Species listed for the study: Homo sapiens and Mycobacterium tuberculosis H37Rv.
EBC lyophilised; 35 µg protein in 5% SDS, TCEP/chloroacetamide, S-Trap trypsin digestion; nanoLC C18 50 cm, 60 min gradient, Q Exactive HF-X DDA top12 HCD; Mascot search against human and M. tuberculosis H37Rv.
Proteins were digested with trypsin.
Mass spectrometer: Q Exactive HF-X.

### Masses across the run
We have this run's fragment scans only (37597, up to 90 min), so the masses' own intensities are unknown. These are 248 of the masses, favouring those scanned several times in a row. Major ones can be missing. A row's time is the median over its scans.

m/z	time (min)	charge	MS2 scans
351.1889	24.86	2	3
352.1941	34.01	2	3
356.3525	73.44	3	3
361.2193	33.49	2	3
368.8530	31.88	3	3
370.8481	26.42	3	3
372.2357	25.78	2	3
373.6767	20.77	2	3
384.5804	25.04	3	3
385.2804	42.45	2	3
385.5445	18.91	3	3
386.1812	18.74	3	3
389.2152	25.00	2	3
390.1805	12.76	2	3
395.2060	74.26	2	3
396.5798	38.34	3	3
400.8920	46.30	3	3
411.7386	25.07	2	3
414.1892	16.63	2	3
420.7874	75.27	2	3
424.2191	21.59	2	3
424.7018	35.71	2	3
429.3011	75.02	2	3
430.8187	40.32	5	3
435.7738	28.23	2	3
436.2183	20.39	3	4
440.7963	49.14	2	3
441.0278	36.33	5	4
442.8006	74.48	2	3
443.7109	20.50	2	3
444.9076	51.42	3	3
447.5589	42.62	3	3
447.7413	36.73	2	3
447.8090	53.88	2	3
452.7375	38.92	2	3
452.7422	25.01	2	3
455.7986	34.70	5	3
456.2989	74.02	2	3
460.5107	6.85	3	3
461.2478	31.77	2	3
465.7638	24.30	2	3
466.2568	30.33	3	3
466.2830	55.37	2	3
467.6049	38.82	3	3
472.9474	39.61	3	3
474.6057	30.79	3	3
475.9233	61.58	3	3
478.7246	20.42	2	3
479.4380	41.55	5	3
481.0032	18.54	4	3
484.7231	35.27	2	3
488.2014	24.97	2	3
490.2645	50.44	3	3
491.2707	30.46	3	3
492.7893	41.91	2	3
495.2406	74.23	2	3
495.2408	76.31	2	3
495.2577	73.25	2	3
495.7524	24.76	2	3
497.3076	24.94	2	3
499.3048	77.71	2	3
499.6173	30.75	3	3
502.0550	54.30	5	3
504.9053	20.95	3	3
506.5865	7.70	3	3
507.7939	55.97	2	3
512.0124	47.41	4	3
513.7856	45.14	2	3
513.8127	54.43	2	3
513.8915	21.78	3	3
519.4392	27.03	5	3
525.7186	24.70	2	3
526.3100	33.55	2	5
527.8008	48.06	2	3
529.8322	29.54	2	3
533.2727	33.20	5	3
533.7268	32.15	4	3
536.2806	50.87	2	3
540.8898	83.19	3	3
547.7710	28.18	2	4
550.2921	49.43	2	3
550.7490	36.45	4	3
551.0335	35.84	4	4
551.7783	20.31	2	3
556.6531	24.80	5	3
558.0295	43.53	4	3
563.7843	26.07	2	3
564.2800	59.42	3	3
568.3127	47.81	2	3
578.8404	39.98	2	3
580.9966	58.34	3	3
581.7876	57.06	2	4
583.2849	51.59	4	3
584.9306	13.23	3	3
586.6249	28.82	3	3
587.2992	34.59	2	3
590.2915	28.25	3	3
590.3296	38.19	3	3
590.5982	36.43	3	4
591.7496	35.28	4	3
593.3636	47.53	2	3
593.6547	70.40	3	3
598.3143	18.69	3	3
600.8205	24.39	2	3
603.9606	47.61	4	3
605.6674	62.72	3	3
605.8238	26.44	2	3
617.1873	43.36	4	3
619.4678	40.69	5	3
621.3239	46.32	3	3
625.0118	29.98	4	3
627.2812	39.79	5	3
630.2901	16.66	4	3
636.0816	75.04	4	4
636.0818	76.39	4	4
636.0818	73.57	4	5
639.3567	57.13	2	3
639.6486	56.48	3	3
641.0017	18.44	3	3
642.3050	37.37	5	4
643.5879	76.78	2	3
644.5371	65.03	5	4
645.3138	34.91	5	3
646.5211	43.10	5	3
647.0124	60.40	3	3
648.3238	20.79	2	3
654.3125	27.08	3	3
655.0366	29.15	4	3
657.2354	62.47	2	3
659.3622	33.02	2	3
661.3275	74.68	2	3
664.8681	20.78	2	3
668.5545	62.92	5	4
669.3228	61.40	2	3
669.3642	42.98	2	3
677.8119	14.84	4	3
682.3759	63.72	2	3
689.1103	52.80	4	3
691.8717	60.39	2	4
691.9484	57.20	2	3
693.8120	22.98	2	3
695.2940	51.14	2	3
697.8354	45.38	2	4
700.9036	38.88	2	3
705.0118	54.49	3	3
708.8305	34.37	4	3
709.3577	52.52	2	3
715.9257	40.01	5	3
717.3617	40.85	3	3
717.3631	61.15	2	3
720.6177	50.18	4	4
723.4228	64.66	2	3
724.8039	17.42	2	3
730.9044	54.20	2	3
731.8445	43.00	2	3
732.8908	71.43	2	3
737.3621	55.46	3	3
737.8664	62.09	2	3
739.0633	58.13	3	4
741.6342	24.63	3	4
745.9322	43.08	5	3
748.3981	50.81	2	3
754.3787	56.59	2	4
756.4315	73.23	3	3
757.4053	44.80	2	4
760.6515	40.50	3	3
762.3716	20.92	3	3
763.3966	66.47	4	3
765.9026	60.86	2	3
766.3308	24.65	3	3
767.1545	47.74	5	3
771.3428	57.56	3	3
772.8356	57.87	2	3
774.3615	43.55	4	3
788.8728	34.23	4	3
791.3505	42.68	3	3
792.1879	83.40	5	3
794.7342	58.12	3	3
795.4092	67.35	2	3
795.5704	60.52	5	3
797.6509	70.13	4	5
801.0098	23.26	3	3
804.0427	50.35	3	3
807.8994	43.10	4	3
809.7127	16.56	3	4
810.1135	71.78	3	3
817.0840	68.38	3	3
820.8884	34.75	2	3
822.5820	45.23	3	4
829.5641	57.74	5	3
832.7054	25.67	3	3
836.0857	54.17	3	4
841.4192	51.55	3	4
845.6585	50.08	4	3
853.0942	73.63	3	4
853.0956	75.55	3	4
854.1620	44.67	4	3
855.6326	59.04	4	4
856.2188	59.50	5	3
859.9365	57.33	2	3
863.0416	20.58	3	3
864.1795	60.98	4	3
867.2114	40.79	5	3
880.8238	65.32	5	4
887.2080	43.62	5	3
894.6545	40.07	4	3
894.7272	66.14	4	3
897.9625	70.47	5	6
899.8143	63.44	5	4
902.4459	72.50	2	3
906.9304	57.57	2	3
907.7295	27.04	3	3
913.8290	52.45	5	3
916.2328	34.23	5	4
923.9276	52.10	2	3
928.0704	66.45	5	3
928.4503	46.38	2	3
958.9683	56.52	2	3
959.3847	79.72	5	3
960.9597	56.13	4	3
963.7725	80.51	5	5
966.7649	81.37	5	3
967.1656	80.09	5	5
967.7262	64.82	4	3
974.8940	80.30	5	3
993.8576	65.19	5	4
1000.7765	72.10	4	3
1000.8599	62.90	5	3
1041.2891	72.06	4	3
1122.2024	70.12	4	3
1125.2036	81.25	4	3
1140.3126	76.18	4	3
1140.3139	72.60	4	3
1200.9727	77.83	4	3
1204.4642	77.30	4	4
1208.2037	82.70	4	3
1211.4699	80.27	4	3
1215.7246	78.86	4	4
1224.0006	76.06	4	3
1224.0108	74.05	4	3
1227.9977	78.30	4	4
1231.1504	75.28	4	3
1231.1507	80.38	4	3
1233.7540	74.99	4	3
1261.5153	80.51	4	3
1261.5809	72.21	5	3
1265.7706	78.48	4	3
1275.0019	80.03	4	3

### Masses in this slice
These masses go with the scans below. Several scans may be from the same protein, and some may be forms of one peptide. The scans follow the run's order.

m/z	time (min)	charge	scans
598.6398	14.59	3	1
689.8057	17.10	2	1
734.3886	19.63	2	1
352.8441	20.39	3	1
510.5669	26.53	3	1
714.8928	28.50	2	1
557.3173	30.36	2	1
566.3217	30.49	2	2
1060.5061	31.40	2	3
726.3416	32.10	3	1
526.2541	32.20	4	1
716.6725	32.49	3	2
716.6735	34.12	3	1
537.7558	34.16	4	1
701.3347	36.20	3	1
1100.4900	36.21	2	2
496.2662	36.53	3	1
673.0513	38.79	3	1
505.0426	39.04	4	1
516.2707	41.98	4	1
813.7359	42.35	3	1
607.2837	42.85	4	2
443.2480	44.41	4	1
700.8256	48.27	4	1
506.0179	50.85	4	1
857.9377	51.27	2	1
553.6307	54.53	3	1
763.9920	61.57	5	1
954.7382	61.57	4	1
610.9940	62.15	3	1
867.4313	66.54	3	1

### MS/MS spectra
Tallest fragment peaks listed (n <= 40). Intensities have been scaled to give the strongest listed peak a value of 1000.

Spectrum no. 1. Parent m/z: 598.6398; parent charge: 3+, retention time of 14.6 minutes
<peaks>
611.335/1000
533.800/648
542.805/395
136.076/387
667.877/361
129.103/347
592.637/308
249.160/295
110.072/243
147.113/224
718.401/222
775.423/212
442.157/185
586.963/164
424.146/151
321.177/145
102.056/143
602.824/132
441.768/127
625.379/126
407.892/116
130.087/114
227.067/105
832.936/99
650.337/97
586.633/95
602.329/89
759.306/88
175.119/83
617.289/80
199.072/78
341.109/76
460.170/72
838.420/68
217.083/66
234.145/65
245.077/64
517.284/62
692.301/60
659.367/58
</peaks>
Leading candidate: EDNTIHW[+15.9949]TRPQKPR
Probability correct: 90%
Peak annotations:
611.335 y9^2
533.800 y8-H2O^2
542.805 y8^2
667.877 y10^2
592.637 parent-H2O^3
110.072 imm. H
718.401 y11^2
775.423 y12^2
442.157 b4-H2O
102.056 a1
602.824 y9-NH3^2
441.768 y7^2
625.379 y5
227.067 b2-H2O
832.936 y13^2
602.329 y9-H2O^2
175.119 y1
341.109 b3-H2O
460.170 b4
217.083 a2
245.077 b2
517.284 y12^3
692.301 b6-H2O
659.367 y10-NH3^2

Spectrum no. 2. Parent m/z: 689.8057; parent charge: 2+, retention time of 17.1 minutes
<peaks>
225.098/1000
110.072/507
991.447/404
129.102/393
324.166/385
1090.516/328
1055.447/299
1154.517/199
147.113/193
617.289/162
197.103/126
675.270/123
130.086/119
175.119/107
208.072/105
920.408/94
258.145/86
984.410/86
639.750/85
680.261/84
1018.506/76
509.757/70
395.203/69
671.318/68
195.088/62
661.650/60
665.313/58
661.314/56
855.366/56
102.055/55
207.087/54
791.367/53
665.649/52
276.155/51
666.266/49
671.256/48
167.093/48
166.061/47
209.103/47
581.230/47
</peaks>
Leading candidate: SHVAEQEEM[+15.9949]FR
Probability correct: 99%
Peak annotations:
225.098 b2
110.072 imm. H
991.447 y8-CH4SO
324.166 b3
1090.516 y9-CH4SO
1055.447 y8
1154.517 y9
197.103 a2
175.119 y1
920.408 y7-CH4SO
984.410 y7
395.203 b4
855.366 y6
102.055 imm. E
207.087 b2-H2O
791.367 y6-CH4SO

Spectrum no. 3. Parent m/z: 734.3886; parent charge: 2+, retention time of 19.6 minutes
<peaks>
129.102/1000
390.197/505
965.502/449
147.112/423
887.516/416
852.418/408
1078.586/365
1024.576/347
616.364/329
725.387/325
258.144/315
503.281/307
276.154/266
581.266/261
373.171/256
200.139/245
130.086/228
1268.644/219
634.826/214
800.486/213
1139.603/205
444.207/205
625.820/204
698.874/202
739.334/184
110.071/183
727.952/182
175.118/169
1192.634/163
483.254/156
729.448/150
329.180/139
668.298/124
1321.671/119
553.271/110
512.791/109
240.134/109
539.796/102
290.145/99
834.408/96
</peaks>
Leading candidate: AKEDHSAILLNEK
Probability correct: 90%
From: Superoxide dismutase [Fe] (sodB, P9WGE7, Mycobacterium tuberculosis)
Peak annotations:
129.102 y1-H2O
390.197 y3
965.502 b9
147.112 y1
887.516 y8
852.418 b8
1078.586 b10
1024.576 y9
616.364 y5
725.387 parent-H2O^2
258.144 y2-H2O
503.281 y4
276.154 y2
581.266 b5
373.171 y3-NH3
200.139 b2
130.086 y1-NH3
1268.644 y11
634.826 y11^2
800.486 y7
1139.603 y10
444.207 b4
625.820 y11-H2O^2
698.874 y12^2
739.334 b7
110.071 imm. H
1192.634 b11
483.254 b9^2
729.448 y6
329.180 b3
668.298 b6
1321.671 b12
553.271 a5
512.791 y9^2
539.796 b10^2
834.408 b8-H2O

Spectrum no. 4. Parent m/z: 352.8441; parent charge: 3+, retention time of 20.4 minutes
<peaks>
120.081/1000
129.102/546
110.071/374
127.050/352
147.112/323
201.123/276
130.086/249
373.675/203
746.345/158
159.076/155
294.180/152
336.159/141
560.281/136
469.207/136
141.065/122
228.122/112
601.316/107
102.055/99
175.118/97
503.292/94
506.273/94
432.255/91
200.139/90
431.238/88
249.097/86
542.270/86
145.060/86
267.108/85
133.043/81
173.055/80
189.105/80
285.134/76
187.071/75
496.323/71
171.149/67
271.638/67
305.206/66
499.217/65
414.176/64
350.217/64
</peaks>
Leading candidate: GDC[+57.0215]DIHVLK
Probability correct: 99%
Peak annotations:
129.102 y1-H2O
110.071 imm. H
147.112 y1
130.086 y1-NH3
145.060 a2
133.043 imm. C(cam)
173.055 b2
496.323 y4
305.206 y5^2

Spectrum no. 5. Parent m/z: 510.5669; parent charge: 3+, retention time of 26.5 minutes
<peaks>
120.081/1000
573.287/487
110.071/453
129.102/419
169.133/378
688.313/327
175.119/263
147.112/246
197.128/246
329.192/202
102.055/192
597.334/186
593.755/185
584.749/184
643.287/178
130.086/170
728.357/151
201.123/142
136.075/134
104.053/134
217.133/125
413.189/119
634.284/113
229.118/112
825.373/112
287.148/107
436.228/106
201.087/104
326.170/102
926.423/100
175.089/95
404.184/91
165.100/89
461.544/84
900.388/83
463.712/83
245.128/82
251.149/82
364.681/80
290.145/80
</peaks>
Leading candidate: FPVEMTHN[+0.9840]HNFR
Probability correct: 99%
From: Heparin cofactor 2 (SERPIND1, P05546)
Peak annotations:
120.081 imm. F
573.287 y4
110.071 imm. H
169.133 int PV-CO
688.313 y5
175.119 y1
197.128 int PV
102.055 imm. E
593.755 y9^2
584.749 y9-H2O^2
643.287 y10^2
201.123 int VE-CO
104.053 imm. M
217.133 a2
413.189 y6^2
634.284 y10-H2O^2
229.118 int VE
825.373 y6
287.148 y4^2
436.228 y3
326.170 int PVE
926.423 y7
461.544 y11^3
463.712 y7^2
245.128 b2

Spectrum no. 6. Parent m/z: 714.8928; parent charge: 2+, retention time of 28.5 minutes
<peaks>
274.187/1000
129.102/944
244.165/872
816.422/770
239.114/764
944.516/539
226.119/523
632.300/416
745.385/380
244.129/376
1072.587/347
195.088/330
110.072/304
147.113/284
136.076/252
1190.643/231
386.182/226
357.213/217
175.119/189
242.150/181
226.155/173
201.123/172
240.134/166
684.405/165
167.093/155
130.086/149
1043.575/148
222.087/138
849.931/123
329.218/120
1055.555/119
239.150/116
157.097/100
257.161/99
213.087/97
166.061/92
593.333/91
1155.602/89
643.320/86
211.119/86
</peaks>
Leading candidate: GSVIQKALGGEDVR
Probability correct: 99%
Peak annotations:
274.187 y2
816.422 y8
944.516 y9
226.119 b3-H2O
632.300 y6
745.385 y7
244.129 b3
357.213 b4
175.119 y1
242.150 int IQ
684.405 b7
329.218 a4
1055.555 y10-NH3
257.161 y2-NH3
593.333 y11^2
1155.602 b12
Apparently also in the isolation window: THFSGITQEALPK, 2+, precursor 714.88. Ions: y1 147.113, b2 239.114, y2 244.165, b3 386.182, b6 643.320, y10 1043.575, y11 1190.643

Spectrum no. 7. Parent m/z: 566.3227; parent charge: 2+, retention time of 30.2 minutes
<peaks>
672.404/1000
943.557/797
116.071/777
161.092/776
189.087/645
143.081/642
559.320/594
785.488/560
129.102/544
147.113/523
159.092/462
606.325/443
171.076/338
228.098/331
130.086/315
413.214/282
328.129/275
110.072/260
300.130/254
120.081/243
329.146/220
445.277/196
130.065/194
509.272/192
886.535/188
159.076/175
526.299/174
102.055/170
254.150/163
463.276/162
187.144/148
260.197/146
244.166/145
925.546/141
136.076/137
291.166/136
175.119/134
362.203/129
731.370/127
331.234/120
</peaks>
Leading candidate: STGTLLNNAIK
Probability correct: 99%
Peak annotations:
672.404 y6
943.557 y9
161.092 a2
189.087 b2
559.320 y5
785.488 y7
129.102 y1-H2O
147.113 y1
171.076 b2-H2O
228.098 b3-H2O
130.086 y1-NH3
413.214 int LNNA
300.130 int NNA
329.146 b4-H2O
445.277 y4
886.535 y8
159.076 int TG
463.276 y9-H2O^2
260.197 y2
925.546 y9-H2O
331.234 y3

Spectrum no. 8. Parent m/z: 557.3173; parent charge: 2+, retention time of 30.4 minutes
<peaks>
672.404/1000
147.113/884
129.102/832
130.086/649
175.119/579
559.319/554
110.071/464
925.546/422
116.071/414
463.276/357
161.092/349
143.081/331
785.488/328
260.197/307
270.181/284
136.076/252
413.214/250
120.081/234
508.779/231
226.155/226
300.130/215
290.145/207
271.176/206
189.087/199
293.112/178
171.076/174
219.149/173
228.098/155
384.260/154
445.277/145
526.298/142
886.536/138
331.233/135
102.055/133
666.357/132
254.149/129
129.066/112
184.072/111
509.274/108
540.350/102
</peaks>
Relative to scan 7, the neutral mass is about 18.01 Da lighter. The peaks in common include that scan's b2, y1, y2, y3, y4, y5, y6 and y7. Moved by the same mass: that scan's y9 to 925.546.
Leading candidate: STGT[-18.0106]LLNNAIK
Probability correct: 80%
Peak annotations:
672.404 y6
147.113 y1
129.102 y1-H2O
130.086 y1-NH3
559.319 y5
925.546 y9
463.276 y9^2
161.092 a2
785.488 y7
260.197 y2
413.214 int LNNA
300.130 int NNA
189.087 b2
171.076 b2-H2O
228.098 b3-H2O
445.277 y4
331.233 y3
254.149 int GT[-18.0106]L

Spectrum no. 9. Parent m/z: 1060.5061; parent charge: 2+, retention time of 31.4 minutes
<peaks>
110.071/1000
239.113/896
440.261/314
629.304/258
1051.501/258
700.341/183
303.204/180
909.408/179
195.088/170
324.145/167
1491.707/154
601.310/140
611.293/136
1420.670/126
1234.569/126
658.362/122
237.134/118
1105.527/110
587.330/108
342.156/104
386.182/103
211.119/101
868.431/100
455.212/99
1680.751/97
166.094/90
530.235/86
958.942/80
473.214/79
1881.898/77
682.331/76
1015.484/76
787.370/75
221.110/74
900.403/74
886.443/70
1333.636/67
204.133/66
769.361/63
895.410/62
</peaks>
Leading candidate: HTFSGVASVESSSGEAFHVGK
Probability correct: 99%
Peak annotations:
110.071 imm. H
239.113 b2
440.261 y4
629.304 b6
1051.501 parent-H2O^2
700.341 b7
303.204 y3
909.408 b18^2
1491.707 y15
601.310 a6
611.293 b6-H2O
1420.670 y14
1234.569 y12
658.362 y6
237.134 int HV
1105.527 y11
587.330 y5
386.182 b3
211.119 a2
868.431 b9-H2O
1680.751 b17
530.235 b5
958.942 b19^2
473.214 b4
1881.898 y19
682.331 b7-H2O
1015.484 b10
787.370 b8
900.403 b18-H2O^2
886.443 b9
1333.636 y13
204.133 y2
769.361 b8-H2O

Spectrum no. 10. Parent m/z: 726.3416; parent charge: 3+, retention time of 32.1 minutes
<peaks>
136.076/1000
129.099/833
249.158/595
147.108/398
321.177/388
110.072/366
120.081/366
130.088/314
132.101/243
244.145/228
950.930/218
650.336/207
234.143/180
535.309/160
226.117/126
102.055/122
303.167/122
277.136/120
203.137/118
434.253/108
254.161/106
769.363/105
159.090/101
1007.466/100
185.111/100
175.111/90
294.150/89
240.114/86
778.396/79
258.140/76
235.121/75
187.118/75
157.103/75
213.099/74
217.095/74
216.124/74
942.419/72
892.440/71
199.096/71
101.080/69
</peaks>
Leading candidate: HTFSGVASVESSSGEAFH[+57.0215]VGK
Probability correct: 25%
Could also be: HTFSGVASVESSSGE[+57.0215]AFHVGK 5%
Positional isomers that this scan does not fully resolve.
Peak annotations for the leading candidate:
110.072 imm. H
120.081 imm. F
130.088 y1-NH3
102.055 imm. E
769.363 b8-H2O

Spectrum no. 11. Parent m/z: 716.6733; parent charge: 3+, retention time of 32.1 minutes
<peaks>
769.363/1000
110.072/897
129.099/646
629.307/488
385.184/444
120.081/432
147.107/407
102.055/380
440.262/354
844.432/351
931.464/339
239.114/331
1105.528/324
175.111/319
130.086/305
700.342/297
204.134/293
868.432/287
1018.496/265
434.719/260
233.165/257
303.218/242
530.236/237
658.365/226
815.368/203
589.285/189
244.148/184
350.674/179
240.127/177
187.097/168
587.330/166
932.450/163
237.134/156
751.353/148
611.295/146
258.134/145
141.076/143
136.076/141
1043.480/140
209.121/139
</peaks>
Against scan 9, the neutral mass is about 28.00 Da heavier. The peaks in common include that scan's b5, b6, b7, y2, y4, y5, y6 and y11. Shifted by that mass: that scan's b8 to 815.368, b10 to 1043.480.
Leading candidate: HTFSGVAS[+27.9949]VESSSGEAFHVGK
Probability correct: 75%
Peak annotations:
110.072 imm. H
629.307 b6
120.081 imm. F
102.055 imm. E
440.262 y4
844.432 y8
931.464 y9
239.114 b2
1105.528 y11
130.086 y1-NH3
700.342 b7
204.134 y2
1018.496 y10
530.236 b5
658.365 y6
815.368 b8
350.674 b7^2
587.330 y5
237.134 int HV
751.353 y15-H2O^2
611.295 b6-H2O
1043.480 b10

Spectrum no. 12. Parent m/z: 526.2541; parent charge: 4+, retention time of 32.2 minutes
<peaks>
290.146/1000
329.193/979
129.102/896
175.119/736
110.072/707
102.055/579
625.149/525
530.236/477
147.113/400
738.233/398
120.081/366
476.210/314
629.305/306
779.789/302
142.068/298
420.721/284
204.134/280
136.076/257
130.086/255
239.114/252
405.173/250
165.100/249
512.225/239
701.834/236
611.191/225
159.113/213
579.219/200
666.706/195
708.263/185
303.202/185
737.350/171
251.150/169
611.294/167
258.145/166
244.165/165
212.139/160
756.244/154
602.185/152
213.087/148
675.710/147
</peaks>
Leading candidate: HTFSGVAS[-18.0106]VESSSGEAFHVGK
Probability correct: 5%
Could also be: HTFSGVASVES[-18.0106]SSGEAFHVGK 5%; HTFSGVASVESS[-18.0106]SGEAFHVGK 5%; HTFSGVASVESSS[-18.0106]GEAFHVGK 5%
Positional isomers that this scan does not fully resolve.
Peak annotations for the leading candidate:
129.102 y1-H2O
110.072 imm. H
102.055 imm. E
530.236 b5
147.113 y1
120.081 imm. F
629.305 b6
204.134 y2
130.086 y1-NH3
239.114 b2
512.225 b5-H2O
701.834 y14^2
303.202 y3
737.350 y15^2
611.294 b6-H2O

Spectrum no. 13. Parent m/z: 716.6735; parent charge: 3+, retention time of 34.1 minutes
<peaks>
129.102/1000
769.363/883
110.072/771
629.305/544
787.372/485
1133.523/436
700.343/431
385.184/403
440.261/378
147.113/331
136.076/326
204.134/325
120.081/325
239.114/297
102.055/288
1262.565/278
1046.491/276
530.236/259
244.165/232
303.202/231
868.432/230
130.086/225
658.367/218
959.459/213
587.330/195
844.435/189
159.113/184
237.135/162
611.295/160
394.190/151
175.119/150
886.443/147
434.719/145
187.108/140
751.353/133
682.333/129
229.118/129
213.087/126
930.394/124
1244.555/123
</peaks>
Against scan 9, the neutral mass is about 28.00 Da heavier. Shared peaks include that scan's b7, b8, b9, y2, y3, y4, y5 and y6. Moved by the same mass: that scan's y11 to 1133.523, y12 to 1262.565.
Leading candidate: HTFSGVASVESSS[+27.9949]GEAFHVGK
Probability correct: 85%
Peak annotations:
129.102 y1-H2O
769.363 b8-H2O
110.072 imm. H
629.305 b6
787.372 b8
1133.523 y11
700.343 b7
385.184 b8-H2O^2
440.261 y4
147.113 y1
204.134 y2
120.081 imm. F
239.114 b2
102.055 imm. E
1262.565 y12
1046.491 y10
530.236 b5
303.202 y3
868.432 b9-H2O
130.086 y1-NH3
658.367 y6
959.459 y9
587.330 y5
844.435 y8
237.135 int HV
611.295 b6-H2O
394.190 b8^2
886.443 b9
434.719 b9-H2O^2
187.108 y2-NH3
751.353 y15-H2O^2
682.333 b7-H2O
229.118 int VE
1244.555 y12-H2O

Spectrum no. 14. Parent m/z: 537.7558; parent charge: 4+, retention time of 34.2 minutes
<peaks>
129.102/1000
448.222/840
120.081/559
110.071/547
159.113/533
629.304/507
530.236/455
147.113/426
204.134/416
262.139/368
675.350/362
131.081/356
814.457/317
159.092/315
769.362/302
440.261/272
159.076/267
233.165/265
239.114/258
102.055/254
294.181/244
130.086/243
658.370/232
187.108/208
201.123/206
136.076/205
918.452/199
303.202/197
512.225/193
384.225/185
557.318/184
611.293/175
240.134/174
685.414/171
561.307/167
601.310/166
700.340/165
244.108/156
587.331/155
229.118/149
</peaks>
Leading candidate: HTFSGVASVES[+27.9949]SSGEAFHVGK
Probability correct: 30%
Could also be: HTFSGVASVESS[+27.9949]SGEAFHVGK 30%; HTFSGVASVESSS[+27.9949]GEAFHVGK 25%
Positional isomers that this scan does not fully resolve.
Peak annotations for the leading candidate:
129.102 y1-H2O
120.081 imm. F
110.071 imm. H
629.304 b6
530.236 b5
147.113 y1
204.134 y2
131.081 int AS-CO
769.362 b8-H2O
440.261 y4
159.076 int AS
239.114 b2
102.055 imm. E
130.086 y1-NH3
658.370 y6
187.108 y2-NH3
201.123 int VE-CO
303.202 y3
512.225 b5-H2O
611.293 b6-H2O
601.310 a6
700.340 b7
587.331 y5
229.118 int VE

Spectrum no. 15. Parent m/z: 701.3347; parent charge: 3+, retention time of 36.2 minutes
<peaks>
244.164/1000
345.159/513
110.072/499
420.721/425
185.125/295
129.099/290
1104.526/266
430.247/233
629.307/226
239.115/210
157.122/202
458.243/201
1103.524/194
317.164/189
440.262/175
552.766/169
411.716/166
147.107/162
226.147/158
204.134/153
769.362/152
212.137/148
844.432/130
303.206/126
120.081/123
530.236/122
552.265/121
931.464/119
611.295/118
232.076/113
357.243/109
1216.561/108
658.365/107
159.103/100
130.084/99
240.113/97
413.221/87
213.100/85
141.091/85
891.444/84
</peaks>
Leading candidate: HTFSGVAS[-18.0106]VESSSGEAFHVGK
Probability correct: 30%
Could also be: HTFSGVASVES[-18.0106]SSGEAFHVGK 20%; HTFSGVASVESS[-18.0106]SGEAFHVGK 20%; HTFSGVASVE[-18.0106]SSSGEAFHVGK 20%
Positional isomers that this scan does not fully resolve.
Peak annotations for the leading candidate:
110.072 imm. H
629.307 b6
239.115 b2
440.262 y4
204.134 y2
769.362 b8
844.432 y8
303.206 y3
120.081 imm. F
530.236 b5
931.464 y9
611.295 b6-H2O
1216.561 y12-H2O
658.365 y6
130.084 y1-NH3

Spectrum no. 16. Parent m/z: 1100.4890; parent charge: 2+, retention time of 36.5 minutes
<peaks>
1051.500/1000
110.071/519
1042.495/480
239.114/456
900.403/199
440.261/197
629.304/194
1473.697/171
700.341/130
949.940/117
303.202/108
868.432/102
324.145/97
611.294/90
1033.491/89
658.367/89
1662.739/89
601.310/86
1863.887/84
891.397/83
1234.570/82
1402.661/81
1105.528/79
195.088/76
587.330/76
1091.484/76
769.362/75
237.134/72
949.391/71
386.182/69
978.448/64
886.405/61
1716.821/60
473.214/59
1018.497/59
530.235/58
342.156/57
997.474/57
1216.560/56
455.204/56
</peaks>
Against scan 9, the neutral mass is about 79.97 Da heavier. Shared peaks include that scan's b6, b7, y3, y4, y5, y6, y11 and y12. Moved by the same mass, divided by the ion's charge: that scan's b18^2 to 949.391.
Leading candidate: HTFSGVAS[+79.9663]VESSSGEAFHVGK
Probability correct: 98%
Peak annotations:
1051.500 parent-H3PO4^2
110.071 imm. H
239.114 b2
900.403 b18-H3PO4^2
440.261 y4
629.304 b6
1473.697 y15-H3PO4
700.341 b7
949.940 b19-H3PO4^2
303.202 y3
868.432 b9-H3PO4
611.294 b6-H2O
658.367 y6
1662.739 b17-H3PO4
601.310 a6
1863.887 y19-H3PO4
1234.570 y12
1402.661 y14-H3PO4
1105.528 y11
587.330 y5
1091.484 parent-H2O^2
769.362 b8-H3PO4
237.134 int HV
949.391 b18^2
386.182 b3
978.448 b20-H3PO4^2
1716.821 y18-H3PO4
473.214 b4
1018.497 y10
530.235 b5
997.474 b10-H3PO4
1216.560 y12-H2O
455.204 b4-H2O

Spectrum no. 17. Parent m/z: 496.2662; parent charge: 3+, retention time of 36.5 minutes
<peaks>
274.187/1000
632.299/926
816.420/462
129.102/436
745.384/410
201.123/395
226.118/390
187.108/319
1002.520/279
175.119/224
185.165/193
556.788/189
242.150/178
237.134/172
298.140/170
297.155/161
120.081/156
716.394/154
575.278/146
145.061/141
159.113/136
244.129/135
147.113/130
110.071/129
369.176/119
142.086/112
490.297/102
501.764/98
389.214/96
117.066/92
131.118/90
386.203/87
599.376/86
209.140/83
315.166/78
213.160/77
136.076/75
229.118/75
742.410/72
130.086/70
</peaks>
Compared with scan 6, this peptide measures about 58.01 Da heavier. The peaks in common include scan 6's b3, y1, y2, y6, y7 and y8. Shifted by that mass: scan 6's b7 to 742.410, y9 to 1002.520.
Leading candidate: GSVIQK[+58.0055]ALGGEDVR
Probability correct: 75%
Peak annotations:
274.187 y2
632.299 y6
816.420 y8
745.384 y7
226.118 b3-H2O
187.108 int SV
1002.520 y9
175.119 y1
185.165 int VI-CO
556.788 y10-H2O^2
242.150 int IQ
575.278 y5
145.061 b2
159.113 int SV-CO
244.129 b3
501.764 y9^2
389.214 y3
117.066 a2
386.203 int QK[+58.0055]A
315.166 int QK[+58.0055]
213.160 int VI
742.410 b7

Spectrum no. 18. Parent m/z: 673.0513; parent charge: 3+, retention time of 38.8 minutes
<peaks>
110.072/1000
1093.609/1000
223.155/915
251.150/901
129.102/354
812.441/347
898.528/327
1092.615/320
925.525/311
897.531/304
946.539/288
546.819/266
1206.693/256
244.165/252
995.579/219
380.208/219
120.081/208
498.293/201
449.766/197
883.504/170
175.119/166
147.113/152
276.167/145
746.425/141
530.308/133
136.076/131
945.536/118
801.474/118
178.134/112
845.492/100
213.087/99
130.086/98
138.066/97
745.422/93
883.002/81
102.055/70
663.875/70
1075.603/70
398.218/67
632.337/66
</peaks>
Leading candidate: RPYLPGQLPPPPLYRPR
Probability correct: 90%
From: Opiorphin prepropeptide (OPRPN, Q99935)
Peak annotations:
812.441 b7
898.528 y7
925.525 b8
897.531 a8
546.819 y9^2
995.579 y8
498.293 y8^2
449.766 y7^2
175.119 y1
530.308 b4
136.076 imm. Y
801.474 y6
1075.603 y9-NH3
Apparently also in the isolation window: HLFTVLVQETR, 2+, precursor 671.88. Ions: b2 251.150, y2 276.167, b3 398.218, y5 632.337, y6 745.422, y8 945.536

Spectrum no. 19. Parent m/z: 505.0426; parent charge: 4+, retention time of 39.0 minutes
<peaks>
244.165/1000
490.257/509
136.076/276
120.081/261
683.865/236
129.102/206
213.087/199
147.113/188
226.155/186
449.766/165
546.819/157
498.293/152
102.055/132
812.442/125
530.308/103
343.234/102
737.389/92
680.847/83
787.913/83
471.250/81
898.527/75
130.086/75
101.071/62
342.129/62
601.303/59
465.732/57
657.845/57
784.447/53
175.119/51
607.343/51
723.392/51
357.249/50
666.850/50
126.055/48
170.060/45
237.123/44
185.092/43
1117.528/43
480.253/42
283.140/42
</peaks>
The same neutral mass as scan 18, at another charge and at about the same time. Shared peaks include that scan's b4, b7, y1, y7, y7^2, y8^2 and y9^2.
Leading candidate: RPYLPGQLPPPPLYRPR
Probability correct: 90%
From: Opiorphin prepropeptide (OPRPN, Q99935)
Peak annotations:
136.076 imm. Y
449.766 y7^2
546.819 y9^2
498.293 y8^2
812.442 b7
530.308 b4
898.527 y7
101.071 imm. Q
784.447 y6-NH3
175.119 y1
283.140 int PGQ

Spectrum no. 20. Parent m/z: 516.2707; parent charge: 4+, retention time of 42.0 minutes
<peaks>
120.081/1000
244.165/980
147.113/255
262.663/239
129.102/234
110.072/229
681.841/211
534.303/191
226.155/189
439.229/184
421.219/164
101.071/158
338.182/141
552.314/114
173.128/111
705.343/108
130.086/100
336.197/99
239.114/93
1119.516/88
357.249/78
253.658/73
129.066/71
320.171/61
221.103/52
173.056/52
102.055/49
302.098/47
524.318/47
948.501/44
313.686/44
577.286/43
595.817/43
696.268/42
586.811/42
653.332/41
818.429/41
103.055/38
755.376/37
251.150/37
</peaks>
Leading candidate: KFLDGNELTLADC[+57.0215]NLLPK with an M+1 precursor
Probability correct: 30%
Could also be: KFLDGNELTLADC[+57.0215]N[+0.9840]LLPK 15%; KFLDGN[+0.9840]ELTLADC[+57.0215]NLLPK 15%
A deamidated peptide is hard to tell from a heavier isotope of the unmodified one.
From: Chloride intracellular channel protein 1 (CLIC1, O00299), if the peptide is right
Peak annotations for the leading candidate:
120.081 imm. F
244.165 y2
147.113 y1
129.102 y1-H2O
226.155 y2-H2O
421.219 y7-H2O^2
338.182 b6^2
130.086 y1-NH3
357.249 y3
173.056 int DG
102.055 imm. E

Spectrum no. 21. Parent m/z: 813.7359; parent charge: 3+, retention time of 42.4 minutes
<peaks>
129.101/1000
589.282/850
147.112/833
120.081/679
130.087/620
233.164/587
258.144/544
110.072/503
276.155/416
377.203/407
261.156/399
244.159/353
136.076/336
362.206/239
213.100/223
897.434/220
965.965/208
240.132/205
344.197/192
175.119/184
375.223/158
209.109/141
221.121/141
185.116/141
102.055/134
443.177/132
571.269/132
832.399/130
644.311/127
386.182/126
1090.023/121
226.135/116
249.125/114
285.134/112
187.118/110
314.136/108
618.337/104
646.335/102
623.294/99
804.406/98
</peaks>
Leading candidate: unknown

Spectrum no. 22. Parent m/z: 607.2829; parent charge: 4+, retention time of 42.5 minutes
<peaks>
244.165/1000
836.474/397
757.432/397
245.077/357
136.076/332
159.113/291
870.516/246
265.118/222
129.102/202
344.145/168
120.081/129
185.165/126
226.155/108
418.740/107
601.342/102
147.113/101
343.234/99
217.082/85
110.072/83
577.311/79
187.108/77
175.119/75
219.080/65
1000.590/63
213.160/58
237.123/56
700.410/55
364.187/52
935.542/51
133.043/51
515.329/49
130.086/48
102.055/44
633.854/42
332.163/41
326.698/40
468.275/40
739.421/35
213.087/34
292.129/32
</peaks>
Leading candidate: SVDDYQEC[+57.0215]YLAM[+15.9949]VPSHAVVAR
Probability correct: 90%
Peak annotations:
836.474 y8
136.076 imm. Y
159.113 a2
418.740 y8^2
110.072 imm. H
577.311 y11^2
187.108 b2
175.119 y1
935.542 y9
133.043 imm. C(cam)
515.329 y5
102.055 imm. E
633.854 y12^2
332.163 int LAM[+15.9949]
326.698 y6^2
468.275 y9^2
739.421 y7
Apparently also in the isolation window: DEVLGVNIQAR, 2+, precursor 607.33. Ions: b2 245.077, b3 344.145, y5 601.342, y6 700.410, y7 757.432, y8 870.516

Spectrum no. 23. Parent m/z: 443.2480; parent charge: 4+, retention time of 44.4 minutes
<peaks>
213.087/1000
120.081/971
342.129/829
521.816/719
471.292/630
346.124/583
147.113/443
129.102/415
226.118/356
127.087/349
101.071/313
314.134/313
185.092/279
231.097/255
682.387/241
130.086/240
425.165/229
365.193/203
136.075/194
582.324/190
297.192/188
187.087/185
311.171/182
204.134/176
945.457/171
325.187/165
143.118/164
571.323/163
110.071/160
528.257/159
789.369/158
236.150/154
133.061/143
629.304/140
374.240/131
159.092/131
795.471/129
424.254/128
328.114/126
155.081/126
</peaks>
Leading candidate: VHQYFNVGLIQPGAVK
Probability correct: 90%
Peak annotations:
120.081 imm. F
471.292 y5
147.113 y1
129.102 y1-H2O
226.118 int PGA
101.071 imm. Q
130.086 y1-NH3
365.193 b3
136.075 imm. Y
582.324 y6-NH3
945.457 b8
325.187 int PGAV
110.071 imm. H
528.257 b4
789.369 b6
236.150 y5^2
374.240 y4

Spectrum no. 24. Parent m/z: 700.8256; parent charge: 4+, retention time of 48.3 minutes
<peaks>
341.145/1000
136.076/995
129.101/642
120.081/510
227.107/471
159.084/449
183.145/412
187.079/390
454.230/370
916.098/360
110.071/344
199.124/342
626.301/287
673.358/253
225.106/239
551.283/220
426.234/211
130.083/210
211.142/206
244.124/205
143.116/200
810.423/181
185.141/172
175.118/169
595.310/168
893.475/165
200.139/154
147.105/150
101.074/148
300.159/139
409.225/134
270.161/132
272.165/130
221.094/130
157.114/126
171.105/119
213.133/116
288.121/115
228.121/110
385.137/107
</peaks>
Leading candidate: no peptide assigned

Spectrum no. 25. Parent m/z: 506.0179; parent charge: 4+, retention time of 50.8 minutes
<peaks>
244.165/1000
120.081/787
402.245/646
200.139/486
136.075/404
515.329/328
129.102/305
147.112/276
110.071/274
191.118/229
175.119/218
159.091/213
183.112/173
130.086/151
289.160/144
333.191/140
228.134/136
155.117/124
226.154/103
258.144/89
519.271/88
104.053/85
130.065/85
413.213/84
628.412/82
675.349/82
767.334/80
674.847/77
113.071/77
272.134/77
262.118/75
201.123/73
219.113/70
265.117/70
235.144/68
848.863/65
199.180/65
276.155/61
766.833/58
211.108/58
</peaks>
Leading candidate: NLAFNLAGHVNHTIWWK
Probability correct: 90%
From: Superoxide dismutase [Fe] (sodB, P9WGE7, Mycobacterium tuberculosis)
Peak annotations:
120.081 imm. F
200.139 a2
129.102 y1-H2O
147.112 y1
110.071 imm. H
159.091 imm. W
130.086 y1-NH3
333.191 y2
228.134 b2
519.271 y3
675.349 y11^2 M+1
674.847 y11^2
211.108 b2-NH3

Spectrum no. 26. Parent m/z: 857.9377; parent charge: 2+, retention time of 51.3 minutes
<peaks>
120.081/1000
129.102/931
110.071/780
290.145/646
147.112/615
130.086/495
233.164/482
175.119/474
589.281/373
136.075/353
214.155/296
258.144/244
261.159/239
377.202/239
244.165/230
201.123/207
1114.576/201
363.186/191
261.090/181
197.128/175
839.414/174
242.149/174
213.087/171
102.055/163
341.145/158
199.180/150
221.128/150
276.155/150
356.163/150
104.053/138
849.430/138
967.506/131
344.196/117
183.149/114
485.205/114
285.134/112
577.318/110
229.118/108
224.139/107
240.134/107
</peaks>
Leading candidate: QLMEVFKFDTISEK
Probability correct: 99%
From: Antithrombin-III (SERPINC1, P01008)
Peak annotations:
120.081 imm. F
129.102 y1-H2O
147.112 y1
130.086 y1-NH3
214.155 a2
258.144 y2-H2O
1114.576 y9
363.186 y3
839.414 y7
242.149 b2
102.055 imm. E
276.155 y2
356.163 b3-NH3
104.053 imm. M
849.430 parent-NH3^2
967.506 y8
485.205 b4-NH3
577.318 y5
224.139 b2-H2O

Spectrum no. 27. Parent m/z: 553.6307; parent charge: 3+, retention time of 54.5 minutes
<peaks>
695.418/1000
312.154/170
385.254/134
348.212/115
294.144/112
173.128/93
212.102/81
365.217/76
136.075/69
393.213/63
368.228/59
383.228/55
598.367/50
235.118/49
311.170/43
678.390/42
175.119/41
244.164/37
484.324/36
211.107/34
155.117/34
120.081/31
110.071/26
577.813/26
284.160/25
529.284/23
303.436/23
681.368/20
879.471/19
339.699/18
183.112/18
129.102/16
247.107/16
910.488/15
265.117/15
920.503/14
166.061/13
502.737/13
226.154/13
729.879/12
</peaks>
Leading candidate: unassigned

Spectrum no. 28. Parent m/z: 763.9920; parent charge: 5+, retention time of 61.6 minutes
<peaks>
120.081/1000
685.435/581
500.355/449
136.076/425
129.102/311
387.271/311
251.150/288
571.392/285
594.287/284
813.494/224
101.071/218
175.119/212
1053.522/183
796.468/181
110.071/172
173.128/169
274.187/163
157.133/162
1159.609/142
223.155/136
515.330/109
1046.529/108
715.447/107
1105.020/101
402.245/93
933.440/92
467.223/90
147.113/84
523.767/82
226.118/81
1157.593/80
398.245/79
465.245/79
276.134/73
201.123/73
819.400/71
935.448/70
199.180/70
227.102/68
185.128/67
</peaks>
Leading candidate: HLVDEPQNLIKQNC[+57.0215]DQFEKLGEYGFQNALIVR
Probability correct: 90%
Peak annotations:
120.081 imm. F
685.435 y6
500.355 y4
136.076 imm. Y
387.271 y3
251.150 b2
571.392 y5
594.287 b5
813.494 y7
101.071 imm. Q
175.119 y1
796.468 y7-NH3
110.071 imm. H
274.187 y2
157.133 int AL-CO
1159.609 b10
223.155 a2
1046.529 b9
1105.020 b18^2
933.440 b8
467.223 b8^2
523.767 b9^2
226.118 int PQ
465.245 b4
276.134 int QF
819.400 b7
227.102 int EP
185.128 int AL

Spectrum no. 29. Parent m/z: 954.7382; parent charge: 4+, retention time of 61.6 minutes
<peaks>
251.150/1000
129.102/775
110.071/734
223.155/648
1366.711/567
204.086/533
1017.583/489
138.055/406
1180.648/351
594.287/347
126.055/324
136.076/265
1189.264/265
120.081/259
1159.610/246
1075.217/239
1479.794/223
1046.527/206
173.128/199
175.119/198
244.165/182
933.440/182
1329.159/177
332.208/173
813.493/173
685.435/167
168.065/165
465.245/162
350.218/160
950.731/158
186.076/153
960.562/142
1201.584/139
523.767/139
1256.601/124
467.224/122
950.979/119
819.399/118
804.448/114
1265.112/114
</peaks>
The same neutral mass as scan 28, in a different charge state and at about the same time. Shared peaks include scan 28's b8, b8^2, b9, b9^2, b10, y1, y6 and y7.
Leading candidate: HLVDEPQNLIKQNC[+57.0215]DQFEKLGEYGFQNALIVR
Probability correct: 99%
Peak annotations:
251.150 b2
110.071 imm. H
223.155 a2
1366.711 y12
1017.583 y9
1180.648 y10
594.287 b5
136.076 imm. Y
1189.264 y30^3
120.081 imm. F
1159.610 b10
1479.794 y13
1046.527 b9
175.119 y1
933.440 b8
1329.159 y22^2
332.208 b3-H2O
813.493 y7
685.435 y6
465.245 b4
350.218 b3
960.562 y8
523.767 b9^2
1256.601 y21-NH3^2
467.224 b8^2
819.399 b7
804.448 y14^2
1265.112 y21^2

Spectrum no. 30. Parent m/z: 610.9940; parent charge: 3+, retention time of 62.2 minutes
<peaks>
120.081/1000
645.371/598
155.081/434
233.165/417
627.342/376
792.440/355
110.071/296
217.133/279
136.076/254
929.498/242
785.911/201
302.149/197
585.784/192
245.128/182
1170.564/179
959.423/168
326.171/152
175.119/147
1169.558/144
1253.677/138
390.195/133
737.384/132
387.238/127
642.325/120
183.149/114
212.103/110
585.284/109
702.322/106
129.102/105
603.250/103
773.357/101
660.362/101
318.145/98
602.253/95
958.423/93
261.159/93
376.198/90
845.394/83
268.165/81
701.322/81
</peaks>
Leading candidate: LFPGYPNLHFPLRPY
Probability correct: 99%
From: Opiorphin prepropeptide (OPRPN, Q99935)
Peak annotations:
120.081 imm. F
645.371 y5
155.081 int PG
233.165 a2
627.342 y10^2
792.440 y6
110.071 imm. H
217.133 int FP-CO
136.076 imm. Y
929.498 y7
785.911 y13^2
302.149 int FPG
245.128 int FP
1253.677 y10
737.384 y12^2
642.325 b11^2
212.103 int PN
318.145 int PGY
261.159 b2

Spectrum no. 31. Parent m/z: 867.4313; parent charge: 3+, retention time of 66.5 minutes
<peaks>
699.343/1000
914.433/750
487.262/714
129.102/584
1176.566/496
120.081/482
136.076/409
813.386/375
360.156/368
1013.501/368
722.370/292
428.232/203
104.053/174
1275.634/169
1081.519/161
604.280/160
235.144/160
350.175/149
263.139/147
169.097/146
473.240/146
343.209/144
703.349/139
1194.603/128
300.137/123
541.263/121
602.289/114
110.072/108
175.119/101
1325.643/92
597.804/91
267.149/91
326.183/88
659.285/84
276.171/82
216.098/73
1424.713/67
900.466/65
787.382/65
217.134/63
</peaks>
Leading candidate: FFKPAMPFDLMVYVTNPDGSPAR
Probability correct: 99%
Peak annotations:
699.343 y7
914.433 y9
487.262 y5
1176.566 y11
120.081 imm. F
136.076 imm. Y
813.386 y8
360.156 int PFD
1013.501 y10
722.370 b6
428.232 int KPAM
104.053 imm. M
1275.634 y12
1081.519 b9
604.280 int PFDLM
235.144 int VY-CO
350.175 y7^2
263.139 int VY
169.097 int PA
473.240 int PFDL
343.209 y3
703.349 int PFDLMV
1194.603 b10
300.137 int PAM
541.263 b9^2
602.289 y6
175.119 y1
1325.643 b11
597.804 b10^2
267.149 a2
326.183 y3-NH3
659.285 int PAMPFD
276.171 int FK
216.098 int TN
1424.713 b12

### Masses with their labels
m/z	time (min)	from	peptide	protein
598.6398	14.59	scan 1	EDNTIHW[+15.9949]TRPQKPR	-
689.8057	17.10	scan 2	SHVAEQEEM[+15.9949]FR	-
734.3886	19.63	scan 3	AKEDHSAILLNEK	sodB
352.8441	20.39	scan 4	GDC[+57.0215]DIHVLK	-
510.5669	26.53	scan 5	FPVEMTHN[+0.9840]HNFR	SERPIND1
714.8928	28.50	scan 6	GSVIQKALGGEDVR	-
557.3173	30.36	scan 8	STGT[-18.0106]LLNNAIK (uncertain)	-
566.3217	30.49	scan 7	STGTLLNNAIK	-
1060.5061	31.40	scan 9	HTFSGVASVESSSGEAFHVGK	-
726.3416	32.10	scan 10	HTFSGVASVESSSGEAFH[+57.0215]VGK (only a guess)	-
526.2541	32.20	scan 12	HTFSGVAS[-18.0106]VESSSGEAFHVGK (only a guess)	-
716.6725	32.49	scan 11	HTFSGVAS[+27.9949]VESSSGEAFHVGK (uncertain)	-
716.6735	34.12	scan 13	HTFSGVASVESSS[+27.9949]GEAFHVGK	-
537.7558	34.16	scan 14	HTFSGVASVES[+27.9949]SSGEAFHVGK (site uncertain)	-
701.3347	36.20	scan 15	HTFSGVAS[-18.0106]VESSSGEAFHVGK (site uncertain)	-
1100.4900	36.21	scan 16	HTFSGVAS[+79.9663]VESSSGEAFHVGK	-
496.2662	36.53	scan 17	GSVIQK[+58.0055]ALGGEDVR (uncertain)	-
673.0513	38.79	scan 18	RPYLPGQLPPPPLYRPR	OPRPN
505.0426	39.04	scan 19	RPYLPGQLPPPPLYRPR	OPRPN
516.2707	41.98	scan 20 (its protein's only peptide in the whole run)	KFLDGNELTLADC[+57.0215]NLLPK with an M+1 precursor (only a guess)	CLIC1, if the peptide is right (rests on one peptide)
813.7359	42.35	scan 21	unknown	-
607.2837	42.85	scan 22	SVDDYQEC[+57.0215]YLAM[+15.9949]VPSHAVVAR	-
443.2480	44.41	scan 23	VHQYFNVGLIQPGAVK	-
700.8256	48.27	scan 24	unknown	-
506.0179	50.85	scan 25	NLAFNLAGHVNHTIWWK	sodB
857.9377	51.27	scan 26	QLMEVFKFDTISEK	SERPINC1
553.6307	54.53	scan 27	unknown	-
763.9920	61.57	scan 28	HLVDEPQNLIKQNC[+57.0215]DQFEKLGEYGFQNALIVR	-
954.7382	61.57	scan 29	HLVDEPQNLIKQNC[+57.0215]DQFEKLGEYGFQNALIVR	-
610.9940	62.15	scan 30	LFPGYPNLHFPLRPY	OPRPN
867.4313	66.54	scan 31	FFKPAMPFDLMVYVTNPDGSPAR	-

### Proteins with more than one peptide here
- Scans 3 and 25: 2 peptides of Superoxide dismutase [Fe] (sodB, P9WGE7, Mycobacterium tuberculosis). These scans cover residues 52-81 of its 207 residues.
- Scans 18, 19 and 30: 2 peptides of Opiorphin prepropeptide (OPRPN, Q99935). These scans cover residues 27-43 and 98-112 of its 248 residues.